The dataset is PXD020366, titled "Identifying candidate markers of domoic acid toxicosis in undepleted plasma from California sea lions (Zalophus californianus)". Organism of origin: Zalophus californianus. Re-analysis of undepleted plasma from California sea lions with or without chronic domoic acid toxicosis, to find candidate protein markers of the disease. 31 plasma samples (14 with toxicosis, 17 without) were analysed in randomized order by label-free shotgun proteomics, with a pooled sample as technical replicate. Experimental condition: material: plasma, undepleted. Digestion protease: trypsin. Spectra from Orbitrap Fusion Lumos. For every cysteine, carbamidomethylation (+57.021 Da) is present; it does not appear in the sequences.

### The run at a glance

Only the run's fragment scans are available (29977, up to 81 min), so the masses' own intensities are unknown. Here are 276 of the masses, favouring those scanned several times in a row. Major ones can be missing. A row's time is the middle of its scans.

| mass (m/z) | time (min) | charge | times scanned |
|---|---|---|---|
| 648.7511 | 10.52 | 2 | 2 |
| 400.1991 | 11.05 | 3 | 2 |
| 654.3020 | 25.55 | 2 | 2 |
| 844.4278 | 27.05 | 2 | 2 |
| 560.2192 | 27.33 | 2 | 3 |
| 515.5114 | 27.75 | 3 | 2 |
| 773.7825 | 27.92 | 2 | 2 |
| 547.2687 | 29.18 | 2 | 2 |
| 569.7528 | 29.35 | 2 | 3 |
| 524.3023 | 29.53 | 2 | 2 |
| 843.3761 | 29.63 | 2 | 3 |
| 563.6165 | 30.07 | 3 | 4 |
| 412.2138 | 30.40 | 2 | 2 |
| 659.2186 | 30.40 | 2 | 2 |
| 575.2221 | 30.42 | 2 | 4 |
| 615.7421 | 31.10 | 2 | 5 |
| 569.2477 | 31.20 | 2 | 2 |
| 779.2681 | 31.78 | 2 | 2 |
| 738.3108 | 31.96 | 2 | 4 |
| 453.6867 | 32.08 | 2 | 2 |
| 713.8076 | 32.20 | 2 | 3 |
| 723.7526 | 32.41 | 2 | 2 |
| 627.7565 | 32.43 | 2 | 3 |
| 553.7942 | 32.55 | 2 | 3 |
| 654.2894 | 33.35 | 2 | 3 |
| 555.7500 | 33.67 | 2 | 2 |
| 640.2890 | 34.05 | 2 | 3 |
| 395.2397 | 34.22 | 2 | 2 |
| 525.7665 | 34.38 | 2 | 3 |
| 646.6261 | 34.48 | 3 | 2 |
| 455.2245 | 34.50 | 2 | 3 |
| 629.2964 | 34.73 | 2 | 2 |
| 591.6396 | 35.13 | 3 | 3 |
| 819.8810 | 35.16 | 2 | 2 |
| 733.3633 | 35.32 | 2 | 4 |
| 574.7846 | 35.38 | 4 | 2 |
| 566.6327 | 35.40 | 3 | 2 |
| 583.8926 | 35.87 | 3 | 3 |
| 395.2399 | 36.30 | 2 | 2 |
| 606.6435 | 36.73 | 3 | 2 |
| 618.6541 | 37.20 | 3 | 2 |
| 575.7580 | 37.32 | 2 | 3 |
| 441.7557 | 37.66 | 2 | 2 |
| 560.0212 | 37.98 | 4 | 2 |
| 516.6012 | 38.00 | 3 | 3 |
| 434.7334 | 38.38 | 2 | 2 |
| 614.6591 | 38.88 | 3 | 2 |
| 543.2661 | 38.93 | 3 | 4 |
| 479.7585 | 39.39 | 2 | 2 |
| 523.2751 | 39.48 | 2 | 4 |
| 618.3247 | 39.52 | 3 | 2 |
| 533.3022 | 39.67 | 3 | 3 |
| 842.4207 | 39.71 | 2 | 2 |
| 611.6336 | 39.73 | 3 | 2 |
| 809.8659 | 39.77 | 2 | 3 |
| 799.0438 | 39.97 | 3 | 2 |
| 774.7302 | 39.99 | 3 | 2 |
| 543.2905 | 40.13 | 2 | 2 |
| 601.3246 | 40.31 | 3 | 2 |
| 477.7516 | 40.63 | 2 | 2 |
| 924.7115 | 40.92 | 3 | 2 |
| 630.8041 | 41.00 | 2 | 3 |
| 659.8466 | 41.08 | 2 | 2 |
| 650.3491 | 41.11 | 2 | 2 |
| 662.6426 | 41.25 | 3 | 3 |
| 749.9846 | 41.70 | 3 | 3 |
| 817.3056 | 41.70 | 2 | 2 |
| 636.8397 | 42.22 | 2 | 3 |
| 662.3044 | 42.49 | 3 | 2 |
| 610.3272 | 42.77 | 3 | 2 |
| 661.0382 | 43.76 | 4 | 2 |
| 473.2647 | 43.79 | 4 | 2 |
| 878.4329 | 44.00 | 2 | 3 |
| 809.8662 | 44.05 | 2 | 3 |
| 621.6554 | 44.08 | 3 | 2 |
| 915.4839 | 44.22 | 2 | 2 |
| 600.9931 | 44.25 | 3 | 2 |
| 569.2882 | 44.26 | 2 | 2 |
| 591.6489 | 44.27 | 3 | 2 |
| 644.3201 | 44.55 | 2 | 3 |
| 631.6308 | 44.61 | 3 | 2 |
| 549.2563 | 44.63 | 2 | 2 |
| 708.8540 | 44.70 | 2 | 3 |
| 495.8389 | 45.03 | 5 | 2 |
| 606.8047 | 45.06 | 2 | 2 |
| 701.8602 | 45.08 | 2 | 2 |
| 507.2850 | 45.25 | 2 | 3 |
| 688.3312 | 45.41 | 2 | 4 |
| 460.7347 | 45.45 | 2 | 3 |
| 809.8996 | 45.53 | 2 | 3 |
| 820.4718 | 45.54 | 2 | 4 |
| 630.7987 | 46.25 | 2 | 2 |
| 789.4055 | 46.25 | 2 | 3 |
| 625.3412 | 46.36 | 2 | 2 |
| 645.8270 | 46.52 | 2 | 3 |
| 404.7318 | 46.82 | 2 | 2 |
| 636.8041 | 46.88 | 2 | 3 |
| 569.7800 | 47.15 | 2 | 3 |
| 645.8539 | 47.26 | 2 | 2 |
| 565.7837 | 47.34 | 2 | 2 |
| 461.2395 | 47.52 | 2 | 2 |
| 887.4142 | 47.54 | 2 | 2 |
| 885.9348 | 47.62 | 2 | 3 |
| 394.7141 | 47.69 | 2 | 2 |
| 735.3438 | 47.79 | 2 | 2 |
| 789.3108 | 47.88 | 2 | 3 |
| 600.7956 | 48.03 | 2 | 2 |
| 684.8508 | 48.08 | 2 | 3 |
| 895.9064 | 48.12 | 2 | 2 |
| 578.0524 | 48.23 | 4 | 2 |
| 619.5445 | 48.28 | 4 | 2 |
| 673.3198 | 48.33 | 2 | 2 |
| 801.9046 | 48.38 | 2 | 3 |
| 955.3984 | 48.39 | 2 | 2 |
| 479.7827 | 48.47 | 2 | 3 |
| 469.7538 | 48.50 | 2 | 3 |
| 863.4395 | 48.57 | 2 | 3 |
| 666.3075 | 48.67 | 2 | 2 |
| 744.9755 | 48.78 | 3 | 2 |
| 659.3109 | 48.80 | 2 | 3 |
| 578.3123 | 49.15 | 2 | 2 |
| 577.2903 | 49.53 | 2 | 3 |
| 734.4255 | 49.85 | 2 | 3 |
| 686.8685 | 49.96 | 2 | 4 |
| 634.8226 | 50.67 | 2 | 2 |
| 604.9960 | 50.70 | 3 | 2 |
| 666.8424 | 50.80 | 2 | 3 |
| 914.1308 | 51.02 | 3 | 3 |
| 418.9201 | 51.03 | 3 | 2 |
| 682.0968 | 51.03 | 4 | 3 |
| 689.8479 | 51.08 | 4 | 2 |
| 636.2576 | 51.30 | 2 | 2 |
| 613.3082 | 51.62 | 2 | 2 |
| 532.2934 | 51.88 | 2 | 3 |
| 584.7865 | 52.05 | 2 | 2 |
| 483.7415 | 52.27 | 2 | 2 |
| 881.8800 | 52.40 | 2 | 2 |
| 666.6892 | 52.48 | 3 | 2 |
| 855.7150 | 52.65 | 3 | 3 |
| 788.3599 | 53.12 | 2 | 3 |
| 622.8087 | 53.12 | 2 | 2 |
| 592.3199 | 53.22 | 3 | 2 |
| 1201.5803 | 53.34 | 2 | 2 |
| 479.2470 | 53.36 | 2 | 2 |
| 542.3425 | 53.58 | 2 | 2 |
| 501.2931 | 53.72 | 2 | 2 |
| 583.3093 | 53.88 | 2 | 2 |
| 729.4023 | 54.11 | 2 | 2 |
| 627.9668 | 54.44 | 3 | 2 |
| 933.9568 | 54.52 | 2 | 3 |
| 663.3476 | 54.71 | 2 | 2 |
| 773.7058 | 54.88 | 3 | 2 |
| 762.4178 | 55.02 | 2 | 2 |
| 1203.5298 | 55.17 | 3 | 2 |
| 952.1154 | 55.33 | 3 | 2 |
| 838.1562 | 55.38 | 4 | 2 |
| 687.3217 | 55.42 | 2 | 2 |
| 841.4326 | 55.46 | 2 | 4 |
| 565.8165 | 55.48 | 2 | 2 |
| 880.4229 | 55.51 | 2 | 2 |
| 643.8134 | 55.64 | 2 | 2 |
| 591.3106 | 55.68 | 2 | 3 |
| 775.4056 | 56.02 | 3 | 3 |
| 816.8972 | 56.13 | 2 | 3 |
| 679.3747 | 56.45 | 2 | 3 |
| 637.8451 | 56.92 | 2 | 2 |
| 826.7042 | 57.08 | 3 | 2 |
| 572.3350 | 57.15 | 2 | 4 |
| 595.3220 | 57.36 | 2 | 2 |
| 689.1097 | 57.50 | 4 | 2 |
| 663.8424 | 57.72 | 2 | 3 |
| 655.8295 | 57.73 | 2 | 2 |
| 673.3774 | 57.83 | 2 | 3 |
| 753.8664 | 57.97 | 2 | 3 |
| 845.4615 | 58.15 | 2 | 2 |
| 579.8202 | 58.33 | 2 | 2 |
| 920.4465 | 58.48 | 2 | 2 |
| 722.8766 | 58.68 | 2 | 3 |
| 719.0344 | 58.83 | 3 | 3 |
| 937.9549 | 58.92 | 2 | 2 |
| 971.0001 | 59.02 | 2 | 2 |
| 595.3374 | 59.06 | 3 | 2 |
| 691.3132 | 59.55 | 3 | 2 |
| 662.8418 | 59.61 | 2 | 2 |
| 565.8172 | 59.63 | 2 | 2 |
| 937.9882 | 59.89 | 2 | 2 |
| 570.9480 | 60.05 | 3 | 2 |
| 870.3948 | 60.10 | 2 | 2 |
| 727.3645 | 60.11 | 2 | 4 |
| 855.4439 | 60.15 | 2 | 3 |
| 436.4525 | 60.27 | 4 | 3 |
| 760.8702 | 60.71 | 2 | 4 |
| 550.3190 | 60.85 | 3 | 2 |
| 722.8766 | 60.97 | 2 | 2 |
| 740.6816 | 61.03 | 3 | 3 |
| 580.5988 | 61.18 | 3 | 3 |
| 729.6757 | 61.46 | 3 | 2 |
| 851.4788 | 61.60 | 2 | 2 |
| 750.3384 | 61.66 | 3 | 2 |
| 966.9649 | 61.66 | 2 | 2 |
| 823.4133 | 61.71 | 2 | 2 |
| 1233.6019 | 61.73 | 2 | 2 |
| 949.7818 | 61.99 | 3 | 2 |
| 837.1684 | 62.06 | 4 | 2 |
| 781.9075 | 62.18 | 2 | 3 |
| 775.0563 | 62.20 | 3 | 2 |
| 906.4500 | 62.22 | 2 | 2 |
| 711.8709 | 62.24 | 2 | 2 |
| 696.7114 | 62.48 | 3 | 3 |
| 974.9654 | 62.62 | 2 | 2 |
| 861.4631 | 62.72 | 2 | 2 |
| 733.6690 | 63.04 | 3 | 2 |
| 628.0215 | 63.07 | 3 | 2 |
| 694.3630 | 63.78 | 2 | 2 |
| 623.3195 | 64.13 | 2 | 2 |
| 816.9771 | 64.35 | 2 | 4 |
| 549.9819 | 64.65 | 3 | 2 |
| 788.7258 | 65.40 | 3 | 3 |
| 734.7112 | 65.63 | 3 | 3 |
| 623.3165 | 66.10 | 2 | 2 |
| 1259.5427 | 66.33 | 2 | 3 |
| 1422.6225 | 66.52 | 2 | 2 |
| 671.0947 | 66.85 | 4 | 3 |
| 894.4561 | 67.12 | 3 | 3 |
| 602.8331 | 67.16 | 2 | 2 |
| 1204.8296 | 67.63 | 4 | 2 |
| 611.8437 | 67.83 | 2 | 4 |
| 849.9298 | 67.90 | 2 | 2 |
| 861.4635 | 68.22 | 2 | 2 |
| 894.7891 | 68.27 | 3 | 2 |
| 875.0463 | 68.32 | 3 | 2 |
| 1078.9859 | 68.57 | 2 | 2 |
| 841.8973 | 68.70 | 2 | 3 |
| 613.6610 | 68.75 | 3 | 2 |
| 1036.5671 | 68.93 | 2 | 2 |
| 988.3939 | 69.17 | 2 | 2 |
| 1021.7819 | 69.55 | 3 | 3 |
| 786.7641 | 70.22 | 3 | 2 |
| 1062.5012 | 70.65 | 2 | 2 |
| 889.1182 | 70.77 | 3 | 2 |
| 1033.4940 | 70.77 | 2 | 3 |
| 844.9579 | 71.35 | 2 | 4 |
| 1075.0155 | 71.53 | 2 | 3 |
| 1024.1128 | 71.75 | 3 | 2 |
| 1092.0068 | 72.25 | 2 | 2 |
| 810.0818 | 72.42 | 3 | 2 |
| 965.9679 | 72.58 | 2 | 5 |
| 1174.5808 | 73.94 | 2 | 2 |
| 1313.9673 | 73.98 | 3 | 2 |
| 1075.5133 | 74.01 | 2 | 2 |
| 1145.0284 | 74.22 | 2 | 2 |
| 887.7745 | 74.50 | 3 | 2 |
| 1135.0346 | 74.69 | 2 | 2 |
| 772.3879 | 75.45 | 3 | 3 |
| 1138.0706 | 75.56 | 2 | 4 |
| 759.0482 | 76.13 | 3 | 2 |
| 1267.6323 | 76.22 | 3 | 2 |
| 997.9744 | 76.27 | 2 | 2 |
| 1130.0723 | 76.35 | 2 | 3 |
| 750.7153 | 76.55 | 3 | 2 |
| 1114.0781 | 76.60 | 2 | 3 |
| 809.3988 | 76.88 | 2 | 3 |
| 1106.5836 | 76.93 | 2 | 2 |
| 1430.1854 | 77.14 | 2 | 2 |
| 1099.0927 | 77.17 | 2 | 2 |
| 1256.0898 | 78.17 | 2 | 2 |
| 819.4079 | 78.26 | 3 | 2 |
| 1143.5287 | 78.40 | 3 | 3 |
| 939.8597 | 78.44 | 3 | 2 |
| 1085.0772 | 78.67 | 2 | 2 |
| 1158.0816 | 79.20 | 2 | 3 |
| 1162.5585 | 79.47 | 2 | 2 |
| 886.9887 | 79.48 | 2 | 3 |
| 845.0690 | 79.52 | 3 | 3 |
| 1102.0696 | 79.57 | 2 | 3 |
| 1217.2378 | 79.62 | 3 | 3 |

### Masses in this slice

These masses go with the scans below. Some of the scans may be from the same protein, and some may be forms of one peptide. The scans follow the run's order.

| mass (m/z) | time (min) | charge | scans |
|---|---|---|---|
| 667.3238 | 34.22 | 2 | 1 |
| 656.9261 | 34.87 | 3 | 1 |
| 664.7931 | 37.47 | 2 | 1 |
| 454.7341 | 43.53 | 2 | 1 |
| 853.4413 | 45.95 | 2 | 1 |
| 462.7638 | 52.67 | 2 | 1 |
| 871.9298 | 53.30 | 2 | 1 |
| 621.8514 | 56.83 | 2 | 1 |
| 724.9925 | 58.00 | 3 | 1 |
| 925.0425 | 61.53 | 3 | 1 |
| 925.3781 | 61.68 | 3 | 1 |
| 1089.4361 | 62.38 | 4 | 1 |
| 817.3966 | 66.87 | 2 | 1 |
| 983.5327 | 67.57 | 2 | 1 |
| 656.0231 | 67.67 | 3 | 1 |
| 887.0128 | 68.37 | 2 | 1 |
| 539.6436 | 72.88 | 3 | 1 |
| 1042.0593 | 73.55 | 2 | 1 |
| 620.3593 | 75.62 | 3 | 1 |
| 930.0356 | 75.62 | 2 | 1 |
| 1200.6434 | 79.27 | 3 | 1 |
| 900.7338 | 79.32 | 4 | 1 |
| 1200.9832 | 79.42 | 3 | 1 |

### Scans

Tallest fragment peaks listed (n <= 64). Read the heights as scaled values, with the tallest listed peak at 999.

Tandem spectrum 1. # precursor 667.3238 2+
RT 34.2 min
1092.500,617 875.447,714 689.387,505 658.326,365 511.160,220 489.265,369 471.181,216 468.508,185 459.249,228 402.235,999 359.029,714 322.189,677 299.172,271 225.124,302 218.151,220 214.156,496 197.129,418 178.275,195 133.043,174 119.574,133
Fragment matches:
218.151 → y2 +AK
402.235 → y4 +PS
489.265 → y5 +S
689.387 → y7 +SL
875.447 → y9 +GE
1092.500 → y11 +GC
299.172 → b3 +QLG
225.124 → b2-NH3
214.156 → a2
658.326 → parent-H2O++
133.043 → imm C(cam)
Peptide matches: {"QLGCGESLSPSAK": "99%"}
From: CD5 antigen-like (CD5L, A0A6J2ER94)

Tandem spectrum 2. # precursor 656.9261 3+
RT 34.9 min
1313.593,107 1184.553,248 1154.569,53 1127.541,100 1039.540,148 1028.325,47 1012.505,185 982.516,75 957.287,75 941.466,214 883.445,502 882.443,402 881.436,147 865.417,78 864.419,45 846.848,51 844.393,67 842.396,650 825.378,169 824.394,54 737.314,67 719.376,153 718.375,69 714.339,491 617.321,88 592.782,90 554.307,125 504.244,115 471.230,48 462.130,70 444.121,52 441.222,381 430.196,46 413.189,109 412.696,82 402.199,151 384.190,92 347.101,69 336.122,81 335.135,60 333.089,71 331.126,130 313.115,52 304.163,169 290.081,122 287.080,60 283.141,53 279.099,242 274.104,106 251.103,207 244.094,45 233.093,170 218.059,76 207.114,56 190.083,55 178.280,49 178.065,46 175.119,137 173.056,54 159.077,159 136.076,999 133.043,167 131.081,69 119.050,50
Fragment matches:
175.119 → y1 +R
304.163 → y2 +E
441.222 → y3 +H
554.307 → y4 +I
714.339 → y5 +C
842.396 → y6 +Q
941.466 → y7 +V
471.230 → y7++
1012.505 → y8 +A
1127.541 → y9 +D
1184.553 → y10 +G
592.782 → y10++
1313.593 → y11 +E
737.314 → y12++ +C
279.099 → b2 +YD
336.122 → b3 +G
957.287 → b8
1028.325 → b9 +A
824.394 → y6-H2O
825.378 → y6-NH3
412.696 → y6-H2O++
413.189 → y6-NH3++
251.103 → a2
173.056 → internal-DG
218.059 → internal-GC
244.094 → internal-GDA
290.081 → internal-CE
333.089 → internal-DGC
347.101 → internal-CEG
462.130 → internal-CEGD
133.043 → imm C(cam)
136.076 → imm Y
Peptide matches: {"YDGCCEGDAVQCIHER": "99%"}
From: Afamin isoform X1 (AFM, A0A6J2DHZ3)
Apparently also in the isolation window: TGDGVYTLNNEK, charge 2, m/z 655.81; its peaks: b2 159.077, b3 274.104, b4 331.126, b5 430.196, y4 504.244, y6 718.375, y7 881.436

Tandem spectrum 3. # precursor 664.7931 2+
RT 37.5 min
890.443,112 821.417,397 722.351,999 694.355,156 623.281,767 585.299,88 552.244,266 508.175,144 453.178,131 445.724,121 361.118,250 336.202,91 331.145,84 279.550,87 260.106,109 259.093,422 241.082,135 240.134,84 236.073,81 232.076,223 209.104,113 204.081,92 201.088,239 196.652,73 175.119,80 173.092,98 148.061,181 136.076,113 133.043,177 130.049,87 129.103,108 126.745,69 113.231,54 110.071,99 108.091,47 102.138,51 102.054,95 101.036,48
Fragment matches:
148.061 → y1 +E
508.175 → y4 +CAE
209.104 → b2 +HA
453.178 → b4 +ED
552.244 → b5 +V
623.281 → b6 +A
722.351 → b7 +V
821.417 → b8 +V
130.049 → y1-H2O
259.093 → y2-H2O
694.355 → a7
173.092 → internal-AE-CO
201.088 → internal-AE
204.081 → internal-CA-CO
232.076 → internal-CA
260.106 → internal-VC
331.145 → internal-VCA
361.118 → internal-CAE
102.054 → imm E
110.071 → imm H
133.043 → imm C(cam)
Peptide matches: {"HAEDVAVVCAEE": "99%"}
From: CD5 antigen-like (CD5L, A0A6J2ER94)

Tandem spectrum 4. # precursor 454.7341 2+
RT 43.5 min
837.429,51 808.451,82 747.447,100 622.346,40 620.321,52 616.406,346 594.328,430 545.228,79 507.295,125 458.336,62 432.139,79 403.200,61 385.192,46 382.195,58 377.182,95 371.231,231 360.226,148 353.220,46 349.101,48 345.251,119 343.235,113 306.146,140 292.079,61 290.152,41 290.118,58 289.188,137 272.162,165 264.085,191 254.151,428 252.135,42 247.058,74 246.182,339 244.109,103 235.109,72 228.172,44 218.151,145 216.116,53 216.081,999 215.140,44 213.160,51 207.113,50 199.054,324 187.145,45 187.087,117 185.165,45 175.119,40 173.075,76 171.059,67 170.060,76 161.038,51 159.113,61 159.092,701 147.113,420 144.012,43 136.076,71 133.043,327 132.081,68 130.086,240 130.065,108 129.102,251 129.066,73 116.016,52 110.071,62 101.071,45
Fragment matches:
147.113 → y1 +K
218.151 → y2 +A
289.188 → y3 +A
360.226 → y4 +A
507.295 → y5 +F
254.151 → y5++
594.328 → y6 +S
837.429 → y8 +GW
129.066 → b2 +AG
129.102 → y1-H2O
130.086 → y1-NH3
272.162 → y3-NH3
382.195 → y7-NH3++
101.071 → a2
290.152 → internal-FAA
306.146 → internal-SFA
377.182 → internal-SFAA
159.092 → imm W
Peptide matches: {"AGWSFAAAK": "99%"}
From: CD5 antigen-like (CD5L, A0A6J2ER94)

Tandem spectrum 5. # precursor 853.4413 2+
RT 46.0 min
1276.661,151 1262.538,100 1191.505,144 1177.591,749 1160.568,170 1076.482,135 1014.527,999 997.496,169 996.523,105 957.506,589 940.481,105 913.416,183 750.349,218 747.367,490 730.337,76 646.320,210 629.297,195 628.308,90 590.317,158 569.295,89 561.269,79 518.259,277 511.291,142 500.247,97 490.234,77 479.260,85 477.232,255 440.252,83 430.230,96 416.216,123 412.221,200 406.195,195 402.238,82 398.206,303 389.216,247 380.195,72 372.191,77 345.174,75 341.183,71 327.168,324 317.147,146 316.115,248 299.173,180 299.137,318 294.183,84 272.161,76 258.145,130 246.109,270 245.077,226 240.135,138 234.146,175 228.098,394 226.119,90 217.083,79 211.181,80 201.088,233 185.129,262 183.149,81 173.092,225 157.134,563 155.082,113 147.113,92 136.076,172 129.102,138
Fragment matches:
147.113 → y1 +K
389.216 → y3 +NQ
518.259 → y4 +E
646.320 → y5 +Q
747.367 → y6 +T
957.506 → y8 +PL
479.260 → y8++
1014.527 → y9 +G
1177.591 → y10 +Y
1276.661 → y11 +V
185.129 → b2 +AI
272.161 → b3 +S
430.230 → b5 +GT
129.102 → y1-H2O
258.145 → y2-NH3
372.191 → y3-NH3
500.247 → y4-H2O
628.308 → y5-H2O
629.297 → y5-NH3
730.337 → y6-NH3
940.481 → y8-NH3
996.523 → y9-H2O
997.496 → y9-NH3
1160.568 → y10-NH3
412.221 → b5-H2O
511.291 → b6-H2O
157.134 → a2
402.238 → a5
155.082 → internal-GP
228.098 → internal-SGT-H2O
246.109 → internal-SGT
440.252 → internal-PLTQ
569.295 → internal-PLTQE
136.076 → imm Y
Peptide matches: {"AISGTVYGPLTQENQK": "99%"}
From: CD5 antigen-like (CD5L, A0A6J2ER94)

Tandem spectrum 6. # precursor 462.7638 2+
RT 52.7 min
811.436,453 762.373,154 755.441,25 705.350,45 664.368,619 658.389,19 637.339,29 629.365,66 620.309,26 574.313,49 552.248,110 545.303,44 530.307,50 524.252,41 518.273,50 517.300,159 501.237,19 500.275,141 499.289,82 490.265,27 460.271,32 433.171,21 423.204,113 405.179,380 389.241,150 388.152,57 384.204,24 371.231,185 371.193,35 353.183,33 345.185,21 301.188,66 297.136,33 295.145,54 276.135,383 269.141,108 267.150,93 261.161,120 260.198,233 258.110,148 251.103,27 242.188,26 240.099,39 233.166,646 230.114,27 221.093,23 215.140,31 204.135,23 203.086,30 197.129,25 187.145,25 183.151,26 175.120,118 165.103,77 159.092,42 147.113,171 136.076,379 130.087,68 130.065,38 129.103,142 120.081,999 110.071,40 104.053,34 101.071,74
Fragment matches:
147.113 → y1 +K
260.198 → y2 +L
389.241 → y3 +E
517.300 → y4 +Q
664.368 → y5 +F
811.436 → y6 +F
261.161 → b2 +IF
129.103 → y1-H2O
130.087 → y1-NH3
242.188 → y2-H2O
371.231 → y3-H2O
499.289 → y4-H2O
500.275 → y4-NH3
518.273 → b4-H2O
233.166 → a2
230.114 → internal-QE-CO
240.099 → internal-QE-H2O
258.110 → internal-QE
267.150 → internal-FF-CO
276.135 → internal-FQ
295.145 → internal-FF
353.183 → internal-QEL-H2O
371.193 → internal-QEL
405.179 → internal-FQE
423.204 → internal-FFQ
552.248 → internal-FFQE
101.071 → imm Q
120.081 → imm F
Peptide matches: {"IFFQELK": "98%"}
From: CD5 antigen-like (CD5L, A0A6J2ER94)

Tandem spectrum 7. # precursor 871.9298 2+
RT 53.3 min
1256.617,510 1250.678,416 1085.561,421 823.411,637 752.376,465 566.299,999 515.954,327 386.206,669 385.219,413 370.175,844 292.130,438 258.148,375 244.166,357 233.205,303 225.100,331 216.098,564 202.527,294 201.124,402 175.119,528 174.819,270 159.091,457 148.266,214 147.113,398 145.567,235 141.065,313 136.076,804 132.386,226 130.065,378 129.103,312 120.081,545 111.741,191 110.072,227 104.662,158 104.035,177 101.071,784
Fragment matches: -
Peptide matches: unassigned

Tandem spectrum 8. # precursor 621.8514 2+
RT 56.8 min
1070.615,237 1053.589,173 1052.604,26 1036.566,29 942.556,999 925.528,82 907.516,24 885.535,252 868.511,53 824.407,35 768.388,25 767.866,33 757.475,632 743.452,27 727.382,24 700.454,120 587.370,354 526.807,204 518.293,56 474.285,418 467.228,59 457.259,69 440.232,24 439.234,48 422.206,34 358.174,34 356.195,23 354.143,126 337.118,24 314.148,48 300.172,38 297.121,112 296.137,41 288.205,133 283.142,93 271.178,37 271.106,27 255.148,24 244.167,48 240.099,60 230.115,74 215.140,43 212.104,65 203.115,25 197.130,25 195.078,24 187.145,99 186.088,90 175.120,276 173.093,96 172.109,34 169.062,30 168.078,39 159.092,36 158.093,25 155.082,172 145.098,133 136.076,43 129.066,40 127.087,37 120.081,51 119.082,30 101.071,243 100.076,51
Fragment matches:
175.120 → y1 +R
288.205 → y2 +L
474.285 → y3 +W
587.370 → y4 +I
700.454 → y5 +L
757.475 → y6 +G
885.535 → y7 +Q
942.556 → y8 +G
1070.615 → y9 +Q
173.093 → b2 +AT
358.174 → b4 +QG
158.093 → y1-NH3
271.178 → y2-NH3
457.259 → y3-NH3
868.511 → y7-NH3
925.528 → y8-NH3
1053.589 → y9-NH3
155.082 → b2-H2O
283.142 → b3-H2O
145.098 → a2
186.088 → internal-QG
212.104 → internal-TQ-H2O
230.115 → internal-TQ
300.172 → internal-IW
314.148 → internal-QGQ
356.195 → internal-GQGL
101.071 → imm Q
159.092 → imm W
Peptide matches: {"ATQGQGLIWLR": "99%"}
From: CD5 antigen-like (CD5L, A0A6J2ER94)

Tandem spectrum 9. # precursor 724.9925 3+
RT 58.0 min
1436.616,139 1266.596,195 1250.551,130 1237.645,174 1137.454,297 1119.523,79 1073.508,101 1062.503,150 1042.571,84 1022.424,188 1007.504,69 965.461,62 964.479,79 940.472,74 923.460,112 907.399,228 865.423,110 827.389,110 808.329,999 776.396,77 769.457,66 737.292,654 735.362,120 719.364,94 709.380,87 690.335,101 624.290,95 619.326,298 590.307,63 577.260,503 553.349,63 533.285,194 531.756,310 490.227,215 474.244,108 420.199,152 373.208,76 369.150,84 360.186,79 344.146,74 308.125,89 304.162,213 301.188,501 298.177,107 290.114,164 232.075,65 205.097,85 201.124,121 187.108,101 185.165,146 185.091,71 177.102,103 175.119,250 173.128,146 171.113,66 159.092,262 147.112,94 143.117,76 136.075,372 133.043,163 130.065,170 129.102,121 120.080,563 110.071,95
Fragment matches:
175.119 → y1 +R
304.162 → y2 +E
490.227 → y4 +GE
577.260 → y5 +S
737.292 → y6 +C
369.150 → y6++
808.329 → y7 +A
907.399 → y8 +V
1022.424 → y9 +D
1137.454 → y10 +D
1436.616 → y12 +WL
205.097 → b2 +FG
624.290 → b7
923.460 → b9 +IW
1266.596 → b12 +LDD
719.364 → b8-H2O
360.186 → b8-H2O++
177.102 → a2
143.117 → internal-VA-CO
171.113 → internal-VA
232.075 → internal-AC
344.146 → internal-LDD
420.199 → internal-PGAGH
533.285 → internal-PGAGHI
110.071 → imm H
120.080 → imm F
133.043 → imm C(cam)
159.092 → imm W
Peptide matches: {"FGPGAGHIWLDDVACSGEER": "90%"}
From: CD5 antigen-like (CD5L, A0A6J2ER94)

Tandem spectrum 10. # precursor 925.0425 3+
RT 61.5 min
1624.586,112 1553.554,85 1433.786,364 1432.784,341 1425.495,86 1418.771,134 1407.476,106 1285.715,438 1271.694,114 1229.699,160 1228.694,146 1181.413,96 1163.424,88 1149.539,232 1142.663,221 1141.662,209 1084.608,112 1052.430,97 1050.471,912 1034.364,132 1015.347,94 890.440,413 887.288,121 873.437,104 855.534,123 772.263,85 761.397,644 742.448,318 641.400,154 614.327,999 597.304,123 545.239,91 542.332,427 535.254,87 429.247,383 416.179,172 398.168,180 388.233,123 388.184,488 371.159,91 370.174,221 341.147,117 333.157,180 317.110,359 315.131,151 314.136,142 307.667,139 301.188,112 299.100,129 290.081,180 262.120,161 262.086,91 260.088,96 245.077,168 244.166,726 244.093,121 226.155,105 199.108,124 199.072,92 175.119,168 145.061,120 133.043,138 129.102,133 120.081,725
Fragment matches:
175.119 → y1 +R
388.233 → y3 +NV
614.327 → y5 +PE
307.667 → y5++
761.397 → y6 +F
890.440 → y7 +E
1050.471 → y8 +C
1149.539 → y9 +V
245.077 → b2 +ED
1425.495 → b11
1553.554 → b13 +AG
1624.586 → b14 +A
597.304 → y5-NH3
1034.364 → b8-H2O
1163.424 → b9-H2O
1407.476 → b11-H2O
244.093 → internal-DAG
315.131 → internal-DAGA
341.147 → internal-PEN
120.081 → imm F
133.043 → imm C(cam)
Peptide matches: {"EDFFDCTHEEDAGAVCEFPENVR": "99%"}
From: CD5 antigen-like (CD5L, A0A6J2ER94)

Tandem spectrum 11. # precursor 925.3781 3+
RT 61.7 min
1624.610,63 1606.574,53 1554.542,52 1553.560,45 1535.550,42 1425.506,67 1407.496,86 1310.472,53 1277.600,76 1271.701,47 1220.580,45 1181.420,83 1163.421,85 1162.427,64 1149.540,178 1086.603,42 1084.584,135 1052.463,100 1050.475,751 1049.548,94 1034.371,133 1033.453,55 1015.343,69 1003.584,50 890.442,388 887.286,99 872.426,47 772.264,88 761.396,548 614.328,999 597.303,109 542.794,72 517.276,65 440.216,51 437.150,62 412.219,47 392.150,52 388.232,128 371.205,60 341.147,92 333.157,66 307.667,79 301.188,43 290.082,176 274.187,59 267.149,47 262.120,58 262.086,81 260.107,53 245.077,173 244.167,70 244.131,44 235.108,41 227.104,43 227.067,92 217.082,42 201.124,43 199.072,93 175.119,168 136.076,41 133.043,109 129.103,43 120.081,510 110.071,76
Fragment matches:
175.119 → y1 +R
274.187 → y2 +V
388.232 → y3 +N
517.276 → y4 +E
614.328 → y5 +P
307.667 → y5++
761.396 → y6 +F
890.442 → y7 +E
1050.475 → y8 +C
1149.540 → y9 +V
1220.580 → y10 +A
1277.600 → y11 +G
245.077 → b2 +ED
392.150 → b3 +F
1181.420 → b9
1310.472 → b10 +E
1425.506 → b11 +D
1553.560 → b13 +AG
1624.610 → b14 +A
371.205 → y3-NH3
597.303 → y5-NH3
872.426 → y7-H2O
1033.453 → y8-NH3
227.067 → b2-H2O
1034.371 → b8-H2O
1163.421 → b9-H2O
1407.496 → b11-H2O
1535.550 → b13-H2O
1606.574 → b14-H2O
217.082 → a2
227.104 → internal-PE
260.107 → internal-VC
262.086 → internal-CT
290.082 → internal-CE
341.147 → internal-PEN
437.150 → internal-CEF
440.216 → internal-PENV
110.071 → imm H
120.081 → imm F
133.043 → imm C(cam)
Peptide matches: {"EDFFDCTHEEDAGAVCEFPENVR isolated at M+1": "99%"}
From: CD5 antigen-like (CD5L, A0A6J2ER94)

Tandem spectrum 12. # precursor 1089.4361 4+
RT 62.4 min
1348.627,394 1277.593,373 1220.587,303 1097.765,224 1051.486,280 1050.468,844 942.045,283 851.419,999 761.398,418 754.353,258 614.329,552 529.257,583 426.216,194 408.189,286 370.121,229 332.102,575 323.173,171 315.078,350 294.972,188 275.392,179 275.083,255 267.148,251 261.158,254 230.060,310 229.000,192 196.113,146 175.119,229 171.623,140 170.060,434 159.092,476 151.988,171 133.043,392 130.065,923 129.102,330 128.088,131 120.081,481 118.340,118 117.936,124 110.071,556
Fragment matches:
175.119 → y1 +R
614.329 → y5
761.398 → y6 +F
1050.468 → y8 +CE
1220.587 → y10 +AV
1277.593 → y11 +G
1348.627 → y12 +A
275.083 → b2 +CN
332.102 → b3 +G
315.078 → b3-NH3
133.043 → a1
110.071 → imm H
120.081 → imm F
Peptide matches: {"CNGMEESLSQCEREDFFDCTHEEDAGAVCEFPENVR isolated at M+1": "90%"}
From: CD5 antigen-like (CD5L, A0A6J2ER94)

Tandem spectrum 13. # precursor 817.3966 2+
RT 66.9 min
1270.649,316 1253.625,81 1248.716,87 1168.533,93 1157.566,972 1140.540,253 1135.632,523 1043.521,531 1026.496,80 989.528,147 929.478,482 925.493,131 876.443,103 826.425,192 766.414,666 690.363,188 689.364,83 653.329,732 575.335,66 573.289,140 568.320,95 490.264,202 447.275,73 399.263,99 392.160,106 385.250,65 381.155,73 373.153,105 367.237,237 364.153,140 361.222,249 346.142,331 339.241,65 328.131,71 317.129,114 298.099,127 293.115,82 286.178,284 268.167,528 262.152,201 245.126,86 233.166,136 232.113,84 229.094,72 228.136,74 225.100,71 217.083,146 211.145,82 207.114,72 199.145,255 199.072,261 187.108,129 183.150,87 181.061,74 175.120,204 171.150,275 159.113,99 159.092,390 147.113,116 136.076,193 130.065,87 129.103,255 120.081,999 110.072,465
Fragment matches:
175.120 → y1 +R
262.152 → y2 +S
361.222 → y3 +V
490.264 → y4 +E
653.329 → y5 +Y
766.414 → y6 +I
929.478 → y7 +Y
1043.521 → y8 +N
1157.566 → y9 +N
1270.649 → y10 +L
217.083 → b2 +ES
364.153 → b3 +F
245.126 → y2-NH3
1026.496 → y8-NH3
1140.540 → y9-NH3
1253.625 → y10-NH3
199.072 → b2-H2O
346.142 → b3-H2O
159.113 → internal-VS-CO
187.108 → internal-VS
228.136 → internal-LN
229.094 → internal-NN
293.115 → internal-YE
392.160 → internal-NNY
120.081 → imm F
136.076 → imm Y
Peptide matches: {"ESFLNNYIYEVSR": "99%"}
From: Afamin isoform X1 (AFM, A0A6J2DHZ3)

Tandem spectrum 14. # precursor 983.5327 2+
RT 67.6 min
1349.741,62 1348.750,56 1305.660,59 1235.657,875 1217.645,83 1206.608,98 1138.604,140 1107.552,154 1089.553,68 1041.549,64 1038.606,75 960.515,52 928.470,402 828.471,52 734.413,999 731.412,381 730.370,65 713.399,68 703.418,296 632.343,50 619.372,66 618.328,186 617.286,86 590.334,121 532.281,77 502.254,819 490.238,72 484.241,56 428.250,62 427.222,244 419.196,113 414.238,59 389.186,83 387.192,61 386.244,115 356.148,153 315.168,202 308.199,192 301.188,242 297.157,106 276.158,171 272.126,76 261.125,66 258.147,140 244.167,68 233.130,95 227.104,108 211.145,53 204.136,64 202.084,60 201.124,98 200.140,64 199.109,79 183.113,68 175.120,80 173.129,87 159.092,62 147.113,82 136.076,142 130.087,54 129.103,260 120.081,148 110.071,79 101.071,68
Fragment matches:
147.113 → y1 +K
276.158 → y2 +E
502.254 → y4 +PE
617.286 → y5 +D
730.370 → y6 +L
928.470 → y8 +PT
1041.549 → y9 +L
1138.604 → y10 +P
1235.657 → y11 +P
1348.750 → y12 +L
200.140 → b2 +KA
315.168 → b3 +D
414.238 → b4 +V
618.328 → b6 +GF
731.412 → b7 +L
828.471 → b8 +P
1038.606 → b10 +PL
129.103 → y1-H2O
130.087 → y1-NH3
258.147 → y2-H2O
387.192 → y3-H2O
484.241 → y4-H2O
1217.645 → y11-H2O
183.113 → b2-NH3
297.157 → b3-H2O
713.399 → b7-H2O
386.244 → a4
590.334 → a6
703.418 → a7
199.109 → internal-PT
211.145 → internal-LP
227.104 → internal-PE
272.126 → internal-DVG
308.199 → internal-LPP
356.148 → internal-PEE
419.196 → internal-DVGF
427.222 → internal-PTLD
120.081 → imm F
Peptide matches: {"KADVGFLPPLPTLDPEEK": "99%"}
From: Afamin isoform X1 (AFM, A0A6J2DHZ3)

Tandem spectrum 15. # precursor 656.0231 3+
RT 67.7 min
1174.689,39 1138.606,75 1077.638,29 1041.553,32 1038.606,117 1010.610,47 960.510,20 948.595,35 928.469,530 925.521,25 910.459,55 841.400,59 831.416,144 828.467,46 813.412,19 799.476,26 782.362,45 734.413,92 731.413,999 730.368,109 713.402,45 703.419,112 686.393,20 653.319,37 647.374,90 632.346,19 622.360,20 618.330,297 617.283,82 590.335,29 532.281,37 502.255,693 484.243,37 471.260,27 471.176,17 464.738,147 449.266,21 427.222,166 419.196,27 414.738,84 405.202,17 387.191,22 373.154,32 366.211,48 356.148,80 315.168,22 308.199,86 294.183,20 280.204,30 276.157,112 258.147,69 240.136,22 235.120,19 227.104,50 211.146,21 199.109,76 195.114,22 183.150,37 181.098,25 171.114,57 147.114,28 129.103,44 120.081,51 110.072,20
Same neutral mass as scan 14, at another charge and at about the same time. Shared peaks include that scan's y1, y2, y4, y5, y6, y8, y9 and y10.
Fragment matches:
147.114 → y1 +K
276.157 → y2 +E
405.202 → y3 +E
502.255 → y4 +P
617.283 → y5 +D
730.368 → y6 +L
831.416 → y7 +T
928.469 → y8 +P
464.738 → y8++
1041.553 → y9 +L
1138.606 → y10 +P
315.168 → b3 +KAD
471.260 → b5 +VG
618.330 → b6 +F
731.413 → b7 +L
366.211 → b7++
828.467 → b8 +P
414.738 → b8++
925.521 → b9 +P
1038.606 → b10 +L
129.103 → y1-H2O
258.147 → y2-H2O
387.191 → y3-H2O
484.243 → y4-H2O
813.412 → y7-H2O
910.459 → y8-H2O
199.109 → b4-NH3++
713.402 → b7-H2O
590.335 → a6
703.419 → a7
1010.610 → a10
183.150 → internal-LP-CO
195.114 → internal-PP
211.146 → internal-LP
227.104 → internal-PE
308.199 → internal-LPP
356.148 → internal-PEE
419.196 → internal-DVGF
427.222 → internal-PTLD
471.176 → internal-DPEE
653.319 → internal-PTLDPE
120.081 → imm F
Peptide matches: {"KADVGFLPPLPTLDPEEK": "99%"}
From: Afamin isoform X1 (AFM, A0A6J2DHZ3)

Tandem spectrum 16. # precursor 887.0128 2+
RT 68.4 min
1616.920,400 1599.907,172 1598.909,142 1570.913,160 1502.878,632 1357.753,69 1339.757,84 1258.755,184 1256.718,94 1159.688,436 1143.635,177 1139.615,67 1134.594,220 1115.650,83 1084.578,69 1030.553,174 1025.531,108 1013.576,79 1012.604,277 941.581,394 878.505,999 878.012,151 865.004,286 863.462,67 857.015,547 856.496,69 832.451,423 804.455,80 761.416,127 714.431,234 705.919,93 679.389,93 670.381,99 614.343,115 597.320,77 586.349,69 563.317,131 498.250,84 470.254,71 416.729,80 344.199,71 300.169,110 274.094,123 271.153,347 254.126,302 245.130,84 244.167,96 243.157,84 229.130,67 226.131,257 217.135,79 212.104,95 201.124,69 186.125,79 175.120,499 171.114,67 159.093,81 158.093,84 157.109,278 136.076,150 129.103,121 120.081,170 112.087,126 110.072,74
Fragment matches:
175.120 → y1 +R
941.581 → y9
1159.688 → y11 +FA
1258.755 → y12 +V
1502.878 → y14 +PF
1616.920 → y15 +N
271.153 → b2 +RN
614.343 → b5 +PFV
761.416 → b6 +F
832.451 → b7 +A
1030.553 → b9 +PT
1143.635 → b10 +L
1256.718 → b11 +L
679.389 → b12++ +T
1598.909 → b15 +VAA
157.109 → y1-H2O
158.093 → y1-NH3
229.130 → y2-NH3
300.169 → y3-NH3
1599.907 → y15-NH3
254.126 → b2-NH3
498.250 → b4-NH3
597.320 → b5-NH3
563.317 → b10-H2O++
1339.757 → b12-H2O
670.381 → b12-H2O++
243.157 → a2
586.349 → a5
804.455 → a7
1570.913 → a15
878.012 → parent-H2O++
878.505 → parent-NH3++
171.114 → internal-VA
201.124 → internal-TV
212.104 → internal-NP
217.135 → internal-PF-CO
245.130 → internal-PF
344.199 → internal-PFV
112.087 → imm R-NH3
120.081 → imm F
Peptide matches: {"RNPFVFAPTLLTVAAR": "99%"}
From: Afamin isoform X1 (AFM, A0A6J2DHZ3)

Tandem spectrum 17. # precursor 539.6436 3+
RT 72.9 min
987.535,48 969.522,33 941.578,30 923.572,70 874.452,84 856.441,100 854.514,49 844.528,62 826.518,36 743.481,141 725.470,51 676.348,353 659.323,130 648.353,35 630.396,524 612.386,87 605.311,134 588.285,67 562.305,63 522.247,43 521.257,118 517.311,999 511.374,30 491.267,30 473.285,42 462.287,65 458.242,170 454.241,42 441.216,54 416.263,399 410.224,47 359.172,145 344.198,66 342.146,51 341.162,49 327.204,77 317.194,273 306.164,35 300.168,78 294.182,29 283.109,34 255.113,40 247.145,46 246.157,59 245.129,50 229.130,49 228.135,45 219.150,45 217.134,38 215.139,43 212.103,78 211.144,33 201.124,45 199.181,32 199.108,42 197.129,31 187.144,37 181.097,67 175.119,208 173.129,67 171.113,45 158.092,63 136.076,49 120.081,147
Against scan 16, the neutral mass is about 156.10 Da lighter. The peaks in common include scan 16's y1 and y9. Moved by the same mass: scan 16's b5 to 458.242 (b4 here), b6 to 605.311 (b5 here), b7 to 676.348 (b6 here), b9 to 874.452 (b8 here), b10 to 987.535 (b9 here).
Fragment matches:
175.119 → y1 +R
246.157 → y2 +A
317.194 → y3 +A
416.263 → y4 +V
517.311 → y5 +T
630.396 → y6 +L
743.481 → y7 +L
844.528 → y8 +T
941.578 → y9 +P
212.103 → b2 +NP
359.172 → b3 +F
458.242 → b4 +V
605.311 → b5 +F
676.348 → b6 +A
874.452 → b8 +PT
987.535 → b9 +L
158.092 → y1-NH3
229.130 → y2-NH3
300.168 → y3-NH3
612.386 → y6-H2O
725.470 → y7-H2O
826.518 → y8-H2O
923.572 → y9-H2O
462.287 → y9-H2O++
341.162 → b3-H2O
342.146 → b3-NH3
441.216 → b4-NH3
588.285 → b5-NH3
659.323 → b6-NH3
856.441 → b8-H2O
969.522 → b9-H2O
648.353 → a6
171.113 → internal-VA
173.129 → internal-TV-CO
181.097 → internal-PT-H2O
187.144 → internal-TL-CO
197.129 → internal-TL-H2O
199.108 → internal-PT
201.124 → internal-TV
215.139 → internal-TL
217.134 → internal-PF-CO
219.150 → internal-FV-CO
245.129 → internal-PF
247.145 → internal-FV
344.198 → internal-PFV
491.267 → internal-PFVF
562.305 → internal-PFVFA
120.081 → imm F
Peptide matches: {"NPFVFAPTLLTVAAR": "99%"}
From: Afamin isoform X1 (AFM, A0A6J2DHZ3)

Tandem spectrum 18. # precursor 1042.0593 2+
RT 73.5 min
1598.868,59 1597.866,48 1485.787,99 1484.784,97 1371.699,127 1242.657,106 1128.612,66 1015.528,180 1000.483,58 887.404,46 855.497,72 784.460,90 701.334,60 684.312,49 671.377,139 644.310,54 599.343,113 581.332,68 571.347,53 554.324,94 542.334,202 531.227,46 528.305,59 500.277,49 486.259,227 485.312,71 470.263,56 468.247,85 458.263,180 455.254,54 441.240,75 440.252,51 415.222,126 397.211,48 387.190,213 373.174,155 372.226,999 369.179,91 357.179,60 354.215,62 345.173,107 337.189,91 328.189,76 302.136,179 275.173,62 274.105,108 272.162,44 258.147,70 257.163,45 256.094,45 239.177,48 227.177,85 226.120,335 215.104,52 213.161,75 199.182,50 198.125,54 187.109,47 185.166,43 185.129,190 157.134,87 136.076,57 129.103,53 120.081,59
Fragment matches:
275.173 → y2 +QK
372.226 → y3 +P
485.312 → y4 +L
542.334 → y5 +G
671.377 → y6 +E
784.460 → y7 +L
855.497 → y8 +A
1015.528 → y9 +C
1128.612 → y10 +I
1242.657 → y11 +N
1371.699 → y12 +E
1484.784 → y13 +L
1597.866 → y14 +L
185.129 → b2 +LA
272.162 → b3 +S
387.190 → b4 +D
486.259 → b5 +V
599.343 → b6 +L
129.103 → y1-H2O
257.163 → y2-H2O
258.147 → y2-NH3
354.215 → y3-H2O
369.179 → b4-H2O
468.247 → b5-H2O
581.332 → b6-H2O
157.134 → a2
458.263 → a5
571.347 → a6
185.166 → internal-VL-CO
187.109 → internal-DV-CO
198.125 → internal-PQ-CO
199.182 → internal-LL-CO
213.161 → internal-VL
215.104 → internal-DV
226.120 → internal-PQ
227.177 → internal-LL
256.094 → internal-ASD-H2O
274.105 → internal-ASD
302.136 → internal-SDV
328.189 → internal-DVL
357.179 → internal-LEN
373.174 → internal-ASDV
397.211 → internal-EGLP
415.222 → internal-SDVL
470.263 → internal-LLEN
1485.787 → y13 isotope
1598.868 → y14 isotope
Peptide matches: {"LASDVLLENICALEGLPQK": "99%"}
From: Afamin isoform X1 (AFM, A0A6J2DHZ3)

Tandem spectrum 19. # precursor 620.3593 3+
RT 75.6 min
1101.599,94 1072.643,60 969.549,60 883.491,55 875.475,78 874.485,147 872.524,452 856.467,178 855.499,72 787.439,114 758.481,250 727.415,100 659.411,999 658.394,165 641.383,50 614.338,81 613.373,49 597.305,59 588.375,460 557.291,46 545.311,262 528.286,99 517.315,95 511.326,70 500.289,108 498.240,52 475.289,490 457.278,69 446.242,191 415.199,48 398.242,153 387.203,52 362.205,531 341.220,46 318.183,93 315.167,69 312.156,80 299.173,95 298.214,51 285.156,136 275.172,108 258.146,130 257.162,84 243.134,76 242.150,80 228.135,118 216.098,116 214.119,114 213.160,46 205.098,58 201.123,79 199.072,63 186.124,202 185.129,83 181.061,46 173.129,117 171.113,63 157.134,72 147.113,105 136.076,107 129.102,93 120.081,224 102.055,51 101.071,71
Fragment matches:
147.113 → y1 +K
275.172 → y2 +Q
362.205 → y3 +S
475.289 → y4 +L
588.375 → y5 +I
659.411 → y6 +A
758.481 → y7 +V
872.524 → y8 +N
1072.643 → y10 +SI
205.098 → b2 +FG
318.183 → b3 +L
446.242 → b4 +Q
545.311 → b5 +V
658.394 → b6 +L
787.439 → b7 +E
1101.599 → b10 +SIN
129.102 → y1-H2O
257.162 → y2-H2O
258.146 → y2-NH3
457.278 → y4-H2O
855.499 → y8-NH3
528.286 → b5-NH3
856.467 → b8-H2O
969.549 → b9-H2O
517.315 → a5
157.134 → internal-AI-CO
171.113 → internal-GL
173.129 → internal-SI-CO
185.129 → internal-AI
186.124 → internal-NV-CO
201.123 → internal-SI
213.160 → internal-VL
214.119 → internal-NV
216.098 → internal-SQ
228.135 → internal-QV
242.150 → internal-LQ
243.134 → internal-LE
285.156 → internal-NVA
298.214 → internal-AIL
299.173 → internal-GLQ
315.167 → internal-SIN
341.220 → internal-LQV
398.242 → internal-GLQV
101.071 → imm Q
102.055 → imm E
120.081 → imm F
Peptide matches: {"FGLQVLESINVAILSQK": "99%"}
From: Afamin isoform X1 (AFM, A0A6J2DHZ3)

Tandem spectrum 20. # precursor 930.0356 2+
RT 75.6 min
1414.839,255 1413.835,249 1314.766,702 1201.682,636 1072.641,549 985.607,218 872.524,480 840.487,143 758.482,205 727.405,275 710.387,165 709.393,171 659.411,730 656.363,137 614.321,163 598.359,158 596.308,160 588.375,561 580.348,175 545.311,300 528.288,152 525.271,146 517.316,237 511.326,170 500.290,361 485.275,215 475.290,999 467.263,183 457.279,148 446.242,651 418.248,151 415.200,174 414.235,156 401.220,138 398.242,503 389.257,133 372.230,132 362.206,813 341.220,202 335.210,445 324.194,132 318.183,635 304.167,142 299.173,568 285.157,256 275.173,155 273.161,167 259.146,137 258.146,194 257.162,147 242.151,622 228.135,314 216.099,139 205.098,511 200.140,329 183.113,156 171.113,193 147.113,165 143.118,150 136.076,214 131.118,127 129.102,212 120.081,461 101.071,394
The same neutral mass as scan 19, at another charge and at about the same time. Recurring here: that scan's y2, y3, y4, y5, y6, y7, y8 and y10.
Fragment matches:
147.113 → y1 +K
275.173 → y2 +Q
362.206 → y3 +S
475.290 → y4 +L
588.375 → y5 +I
659.411 → y6 +A
758.482 → y7 +V
872.524 → y8 +N
985.607 → y9 +I
1072.641 → y10 +S
1201.682 → y11 +E
1314.766 → y12 +L
1413.835 → y13 +V
205.098 → b2 +FG
318.183 → b3 +L
446.242 → b4 +Q
545.311 → b5 +V
129.102 → y1-H2O
257.162 → y2-H2O
258.146 → y2-NH3
457.279 → y4-H2O
528.288 → b5-NH3
418.248 → a4
517.316 → a5
143.118 → internal-GL-CO
171.113 → internal-GL
200.140 → internal-QV-CO
216.099 → internal-SQ
228.135 → internal-QV
242.151 → internal-LQ
285.157 → internal-NVA
299.173 → internal-GLQ
341.220 → internal-LQV
398.242 → internal-GLQV
414.235 → internal-SINV
101.071 → imm Q
120.081 → imm F
1414.839 → y13 isotope
Peptide matches: {"FGLQVLESINVAILSQK": "99%"}
From: Afamin isoform X1 (AFM, A0A6J2DHZ3)

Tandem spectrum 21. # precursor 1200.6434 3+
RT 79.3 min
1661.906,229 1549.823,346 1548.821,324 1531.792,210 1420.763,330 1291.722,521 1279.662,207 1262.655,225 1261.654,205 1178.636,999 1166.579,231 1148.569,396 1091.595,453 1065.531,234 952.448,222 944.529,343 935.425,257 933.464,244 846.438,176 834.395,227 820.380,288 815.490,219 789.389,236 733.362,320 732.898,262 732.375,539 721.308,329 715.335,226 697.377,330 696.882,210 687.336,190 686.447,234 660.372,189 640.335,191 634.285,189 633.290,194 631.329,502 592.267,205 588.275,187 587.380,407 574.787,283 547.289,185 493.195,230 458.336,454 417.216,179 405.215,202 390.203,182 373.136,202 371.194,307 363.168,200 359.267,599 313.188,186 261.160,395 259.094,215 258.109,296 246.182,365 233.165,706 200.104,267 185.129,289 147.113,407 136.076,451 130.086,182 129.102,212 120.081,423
Fragment matches:
147.113 → y1 +K
246.182 → y2 +V
359.267 → y3 +L
458.336 → y4 +V
587.380 → y5 +E
686.447 → y6 +V
815.490 → y7 +E
944.529 → y8 +E
1091.595 → y9 +F
1178.636 → y10 +S
1291.722 → y11 +I
1420.763 → y12 +E
1548.821 → y13 +Q
1661.906 → y14 +I
261.160 → b2 +FI
390.203 → b3 +E
633.290 → b5 +EN
952.448 → b8 +VGY
1065.531 → b9 +I
1166.579 → b10 +T
1279.662 → b11 +I
129.102 → y1-H2O
130.086 → y1-NH3
1531.792 → y13-NH3
715.335 → b6-NH3
935.425 → b8-NH3
1148.569 → b10-H2O
1261.654 → b11-H2O
233.165 → a2
185.129 → internal-IA
200.104 → internal-AQ
258.109 → internal-QE
259.094 → internal-EE
313.188 → internal-LAQ
363.168 → internal-AQY
371.194 → internal-IQE
373.136 → internal-EEN
405.215 → internal-QYI
493.195 → internal-SFEE
120.081 → imm F
136.076 → imm Y
1262.655 → b11-H2O isotope
1549.823 → y13 isotope
Peptide matches: {"FIEENVGYITIIALAQYIQEISFEEVEVLVK": "99%"}
From: Afamin isoform X1 (AFM, A0A6J2DHZ3)

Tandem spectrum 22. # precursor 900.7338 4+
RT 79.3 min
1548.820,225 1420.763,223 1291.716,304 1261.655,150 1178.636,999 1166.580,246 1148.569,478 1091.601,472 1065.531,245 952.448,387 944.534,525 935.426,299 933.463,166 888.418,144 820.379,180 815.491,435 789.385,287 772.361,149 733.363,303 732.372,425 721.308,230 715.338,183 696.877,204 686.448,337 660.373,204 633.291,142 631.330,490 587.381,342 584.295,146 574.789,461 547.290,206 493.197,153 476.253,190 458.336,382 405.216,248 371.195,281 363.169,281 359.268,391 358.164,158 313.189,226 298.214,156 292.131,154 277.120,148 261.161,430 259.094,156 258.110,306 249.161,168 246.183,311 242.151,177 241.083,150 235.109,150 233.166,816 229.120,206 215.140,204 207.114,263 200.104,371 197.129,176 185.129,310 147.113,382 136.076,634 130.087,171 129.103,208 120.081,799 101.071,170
The same neutral mass as scan 21, in a different charge state and at about the same time. Shared peaks include that scan's y6, y7, y8, y9, y10, y11, y12 and y13.
Fragment matches:
147.113 → y1 +K
246.183 → y2 +V
359.268 → y3 +L
458.336 → y4 +V
587.381 → y5 +E
686.448 → y6 +V
815.491 → y7 +E
944.534 → y8 +E
1091.601 → y9 +F
1178.636 → y10 +S
1291.716 → y11 +I
1420.763 → y12 +E
1548.820 → y13 +Q
261.161 → b2 +FI
633.291 → b5 +EEN
789.385 → b7 +VG
952.448 → b8 +Y
1065.531 → b9 +I
1166.580 → b10 +T
129.103 → y1-H2O
130.087 → y1-NH3
715.338 → b6-NH3
772.361 → b7-NH3
935.426 → b8-NH3
1148.569 → b10-H2O
1261.655 → b11-H2O
233.166 → a2
185.129 → internal-IA
197.129 → internal-IT-H2O
200.104 → internal-AQ
207.114 → internal-SF-CO
215.140 → internal-IT
229.120 → internal-EV
235.109 → internal-SF
241.083 → internal-EE-H2O
242.151 → internal-IQ
258.110 → internal-QE
259.094 → internal-EE
277.120 → internal-FE
292.131 → internal-QY
298.214 → internal-IIA
313.189 → internal-LAQ
358.164 → internal-EEV
363.169 → internal-AQY
371.195 → internal-IQE
405.216 → internal-QYI
476.253 → internal-LAQY
493.197 → internal-SFEE
101.071 → imm Q
120.081 → imm F
136.076 → imm Y
Peptide matches: {"FIEENVGYITIIALAQYIQEISFEEVEVLVK": "99%"}
From: Afamin isoform X1 (AFM, A0A6J2DHZ3)

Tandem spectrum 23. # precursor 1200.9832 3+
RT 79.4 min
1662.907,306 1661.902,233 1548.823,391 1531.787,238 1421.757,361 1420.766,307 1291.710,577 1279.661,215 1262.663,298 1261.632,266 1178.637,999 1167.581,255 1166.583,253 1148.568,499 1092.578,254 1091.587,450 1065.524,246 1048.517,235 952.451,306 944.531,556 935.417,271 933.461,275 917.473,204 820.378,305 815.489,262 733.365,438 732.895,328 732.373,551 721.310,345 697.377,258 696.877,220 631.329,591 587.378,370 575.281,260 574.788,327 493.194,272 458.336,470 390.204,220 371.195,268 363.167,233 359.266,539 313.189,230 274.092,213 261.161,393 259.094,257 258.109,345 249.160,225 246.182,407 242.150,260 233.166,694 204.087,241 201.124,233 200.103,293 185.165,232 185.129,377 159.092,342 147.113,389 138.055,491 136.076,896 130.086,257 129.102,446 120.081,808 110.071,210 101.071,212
Fragment matches:
147.113 → y1 +K
246.182 → y2 +V
359.266 → y3 +L
458.336 → y4 +V
587.378 → y5 +E
815.489 → y7 +EV
944.531 → y8 +E
1178.637 → y10 +SF
1291.710 → y11 +I
1420.766 → y12 +E
1548.823 → y13 +Q
1661.902 → y14 +I
261.161 → b2 +FI
390.204 → b3 +E
952.451 → b8
1065.524 → b9 +I
1166.583 → b10 +T
1279.661 → b11 +I
129.102 → y1-H2O
130.086 → y1-NH3
1531.787 → y13-NH3
935.417 → b8-NH3
1148.568 → b10-H2O
233.166 → a2
185.129 → internal-IA
200.103 → internal-AQ
201.124 → internal-IS
242.150 → internal-IQ
258.109 → internal-QE
259.094 → internal-EE
313.189 → internal-LAQ
363.167 → internal-AQY
371.195 → internal-IQE
493.194 → internal-SFEE
101.071 → imm Q
120.081 → imm F
136.076 → imm Y
1167.581 → b10 isotope
1662.907 → y14 isotope
Peptide matches: {"FIEENVGYITIIALAQYIQEISFEEVEVLVK isolated at M+1": "90%"}
From: Afamin isoform X1 (AFM, A0A6J2DHZ3)

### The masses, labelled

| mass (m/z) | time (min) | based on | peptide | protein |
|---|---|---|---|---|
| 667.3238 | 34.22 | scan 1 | QLGCGESLSPSAK | CD5L |
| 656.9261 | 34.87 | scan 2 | YDGCCEGDAVQCIHER | AFM |
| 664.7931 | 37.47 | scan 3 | HAEDVAVVCAEE | CD5L |
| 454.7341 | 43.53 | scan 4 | AGWSFAAAK | CD5L |
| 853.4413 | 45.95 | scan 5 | AISGTVYGPLTQENQK | CD5L |
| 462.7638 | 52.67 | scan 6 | IFFQELK | CD5L |
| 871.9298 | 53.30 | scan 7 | unlabelled | - |
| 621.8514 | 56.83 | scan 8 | ATQGQGLIWLR | CD5L |
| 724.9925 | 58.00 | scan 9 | FGPGAGHIWLDDVACSGEER | CD5L |
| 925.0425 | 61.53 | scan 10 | EDFFDCTHEEDAGAVCEFPENVR | CD5L |
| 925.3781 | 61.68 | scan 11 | EDFFDCTHEEDAGAVCEFPENVR isolated at M+1 | CD5L |
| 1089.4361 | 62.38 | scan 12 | CNGMEESLSQCEREDFFDCTHEEDAGAVCEFPENVR isolated at M+1 | CD5L |
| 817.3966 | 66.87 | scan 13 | ESFLNNYIYEVSR | AFM |
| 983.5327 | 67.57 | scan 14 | KADVGFLPPLPTLDPEEK | AFM |
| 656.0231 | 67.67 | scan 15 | KADVGFLPPLPTLDPEEK | AFM |
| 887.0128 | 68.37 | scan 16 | RNPFVFAPTLLTVAAR | AFM |
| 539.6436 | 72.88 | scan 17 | NPFVFAPTLLTVAAR | AFM |
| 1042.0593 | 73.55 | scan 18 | LASDVLLENICALEGLPQK | AFM |
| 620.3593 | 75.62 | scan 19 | FGLQVLESINVAILSQK | AFM |
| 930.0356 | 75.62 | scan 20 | FGLQVLESINVAILSQK | AFM |
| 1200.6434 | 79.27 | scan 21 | FIEENVGYITIIALAQYIQEISFEEVEVLVK | AFM |
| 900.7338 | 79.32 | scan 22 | FIEENVGYITIIALAQYIQEISFEEVEVLVK | AFM |
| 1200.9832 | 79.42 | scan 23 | FIEENVGYITIIALAQYIQEISFEEVEVLVK isolated at M+1 | AFM |

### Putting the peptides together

- Scans 1, 3, 4, 5, 6, 8, 9, 10, 11 and 12: 9 peptides of CD5 antigen-like (CD5L, A0A6J2ER94). These scans cover residues 83-141, 167-175, 196-206, 286-298, 303-322 and 339-350 of its 350 residues.
- Scans 2, 13, 14, 15, 16, 17, 18, 19, 20, 21, 22 and 23: 8 peptides of Afamin isoform X1 (AFM, A0A6J2DHZ3). These scans cover residues 38-68, 89-107, 130-147, 156-184, 230-246 and 266-281 of its 604 residues.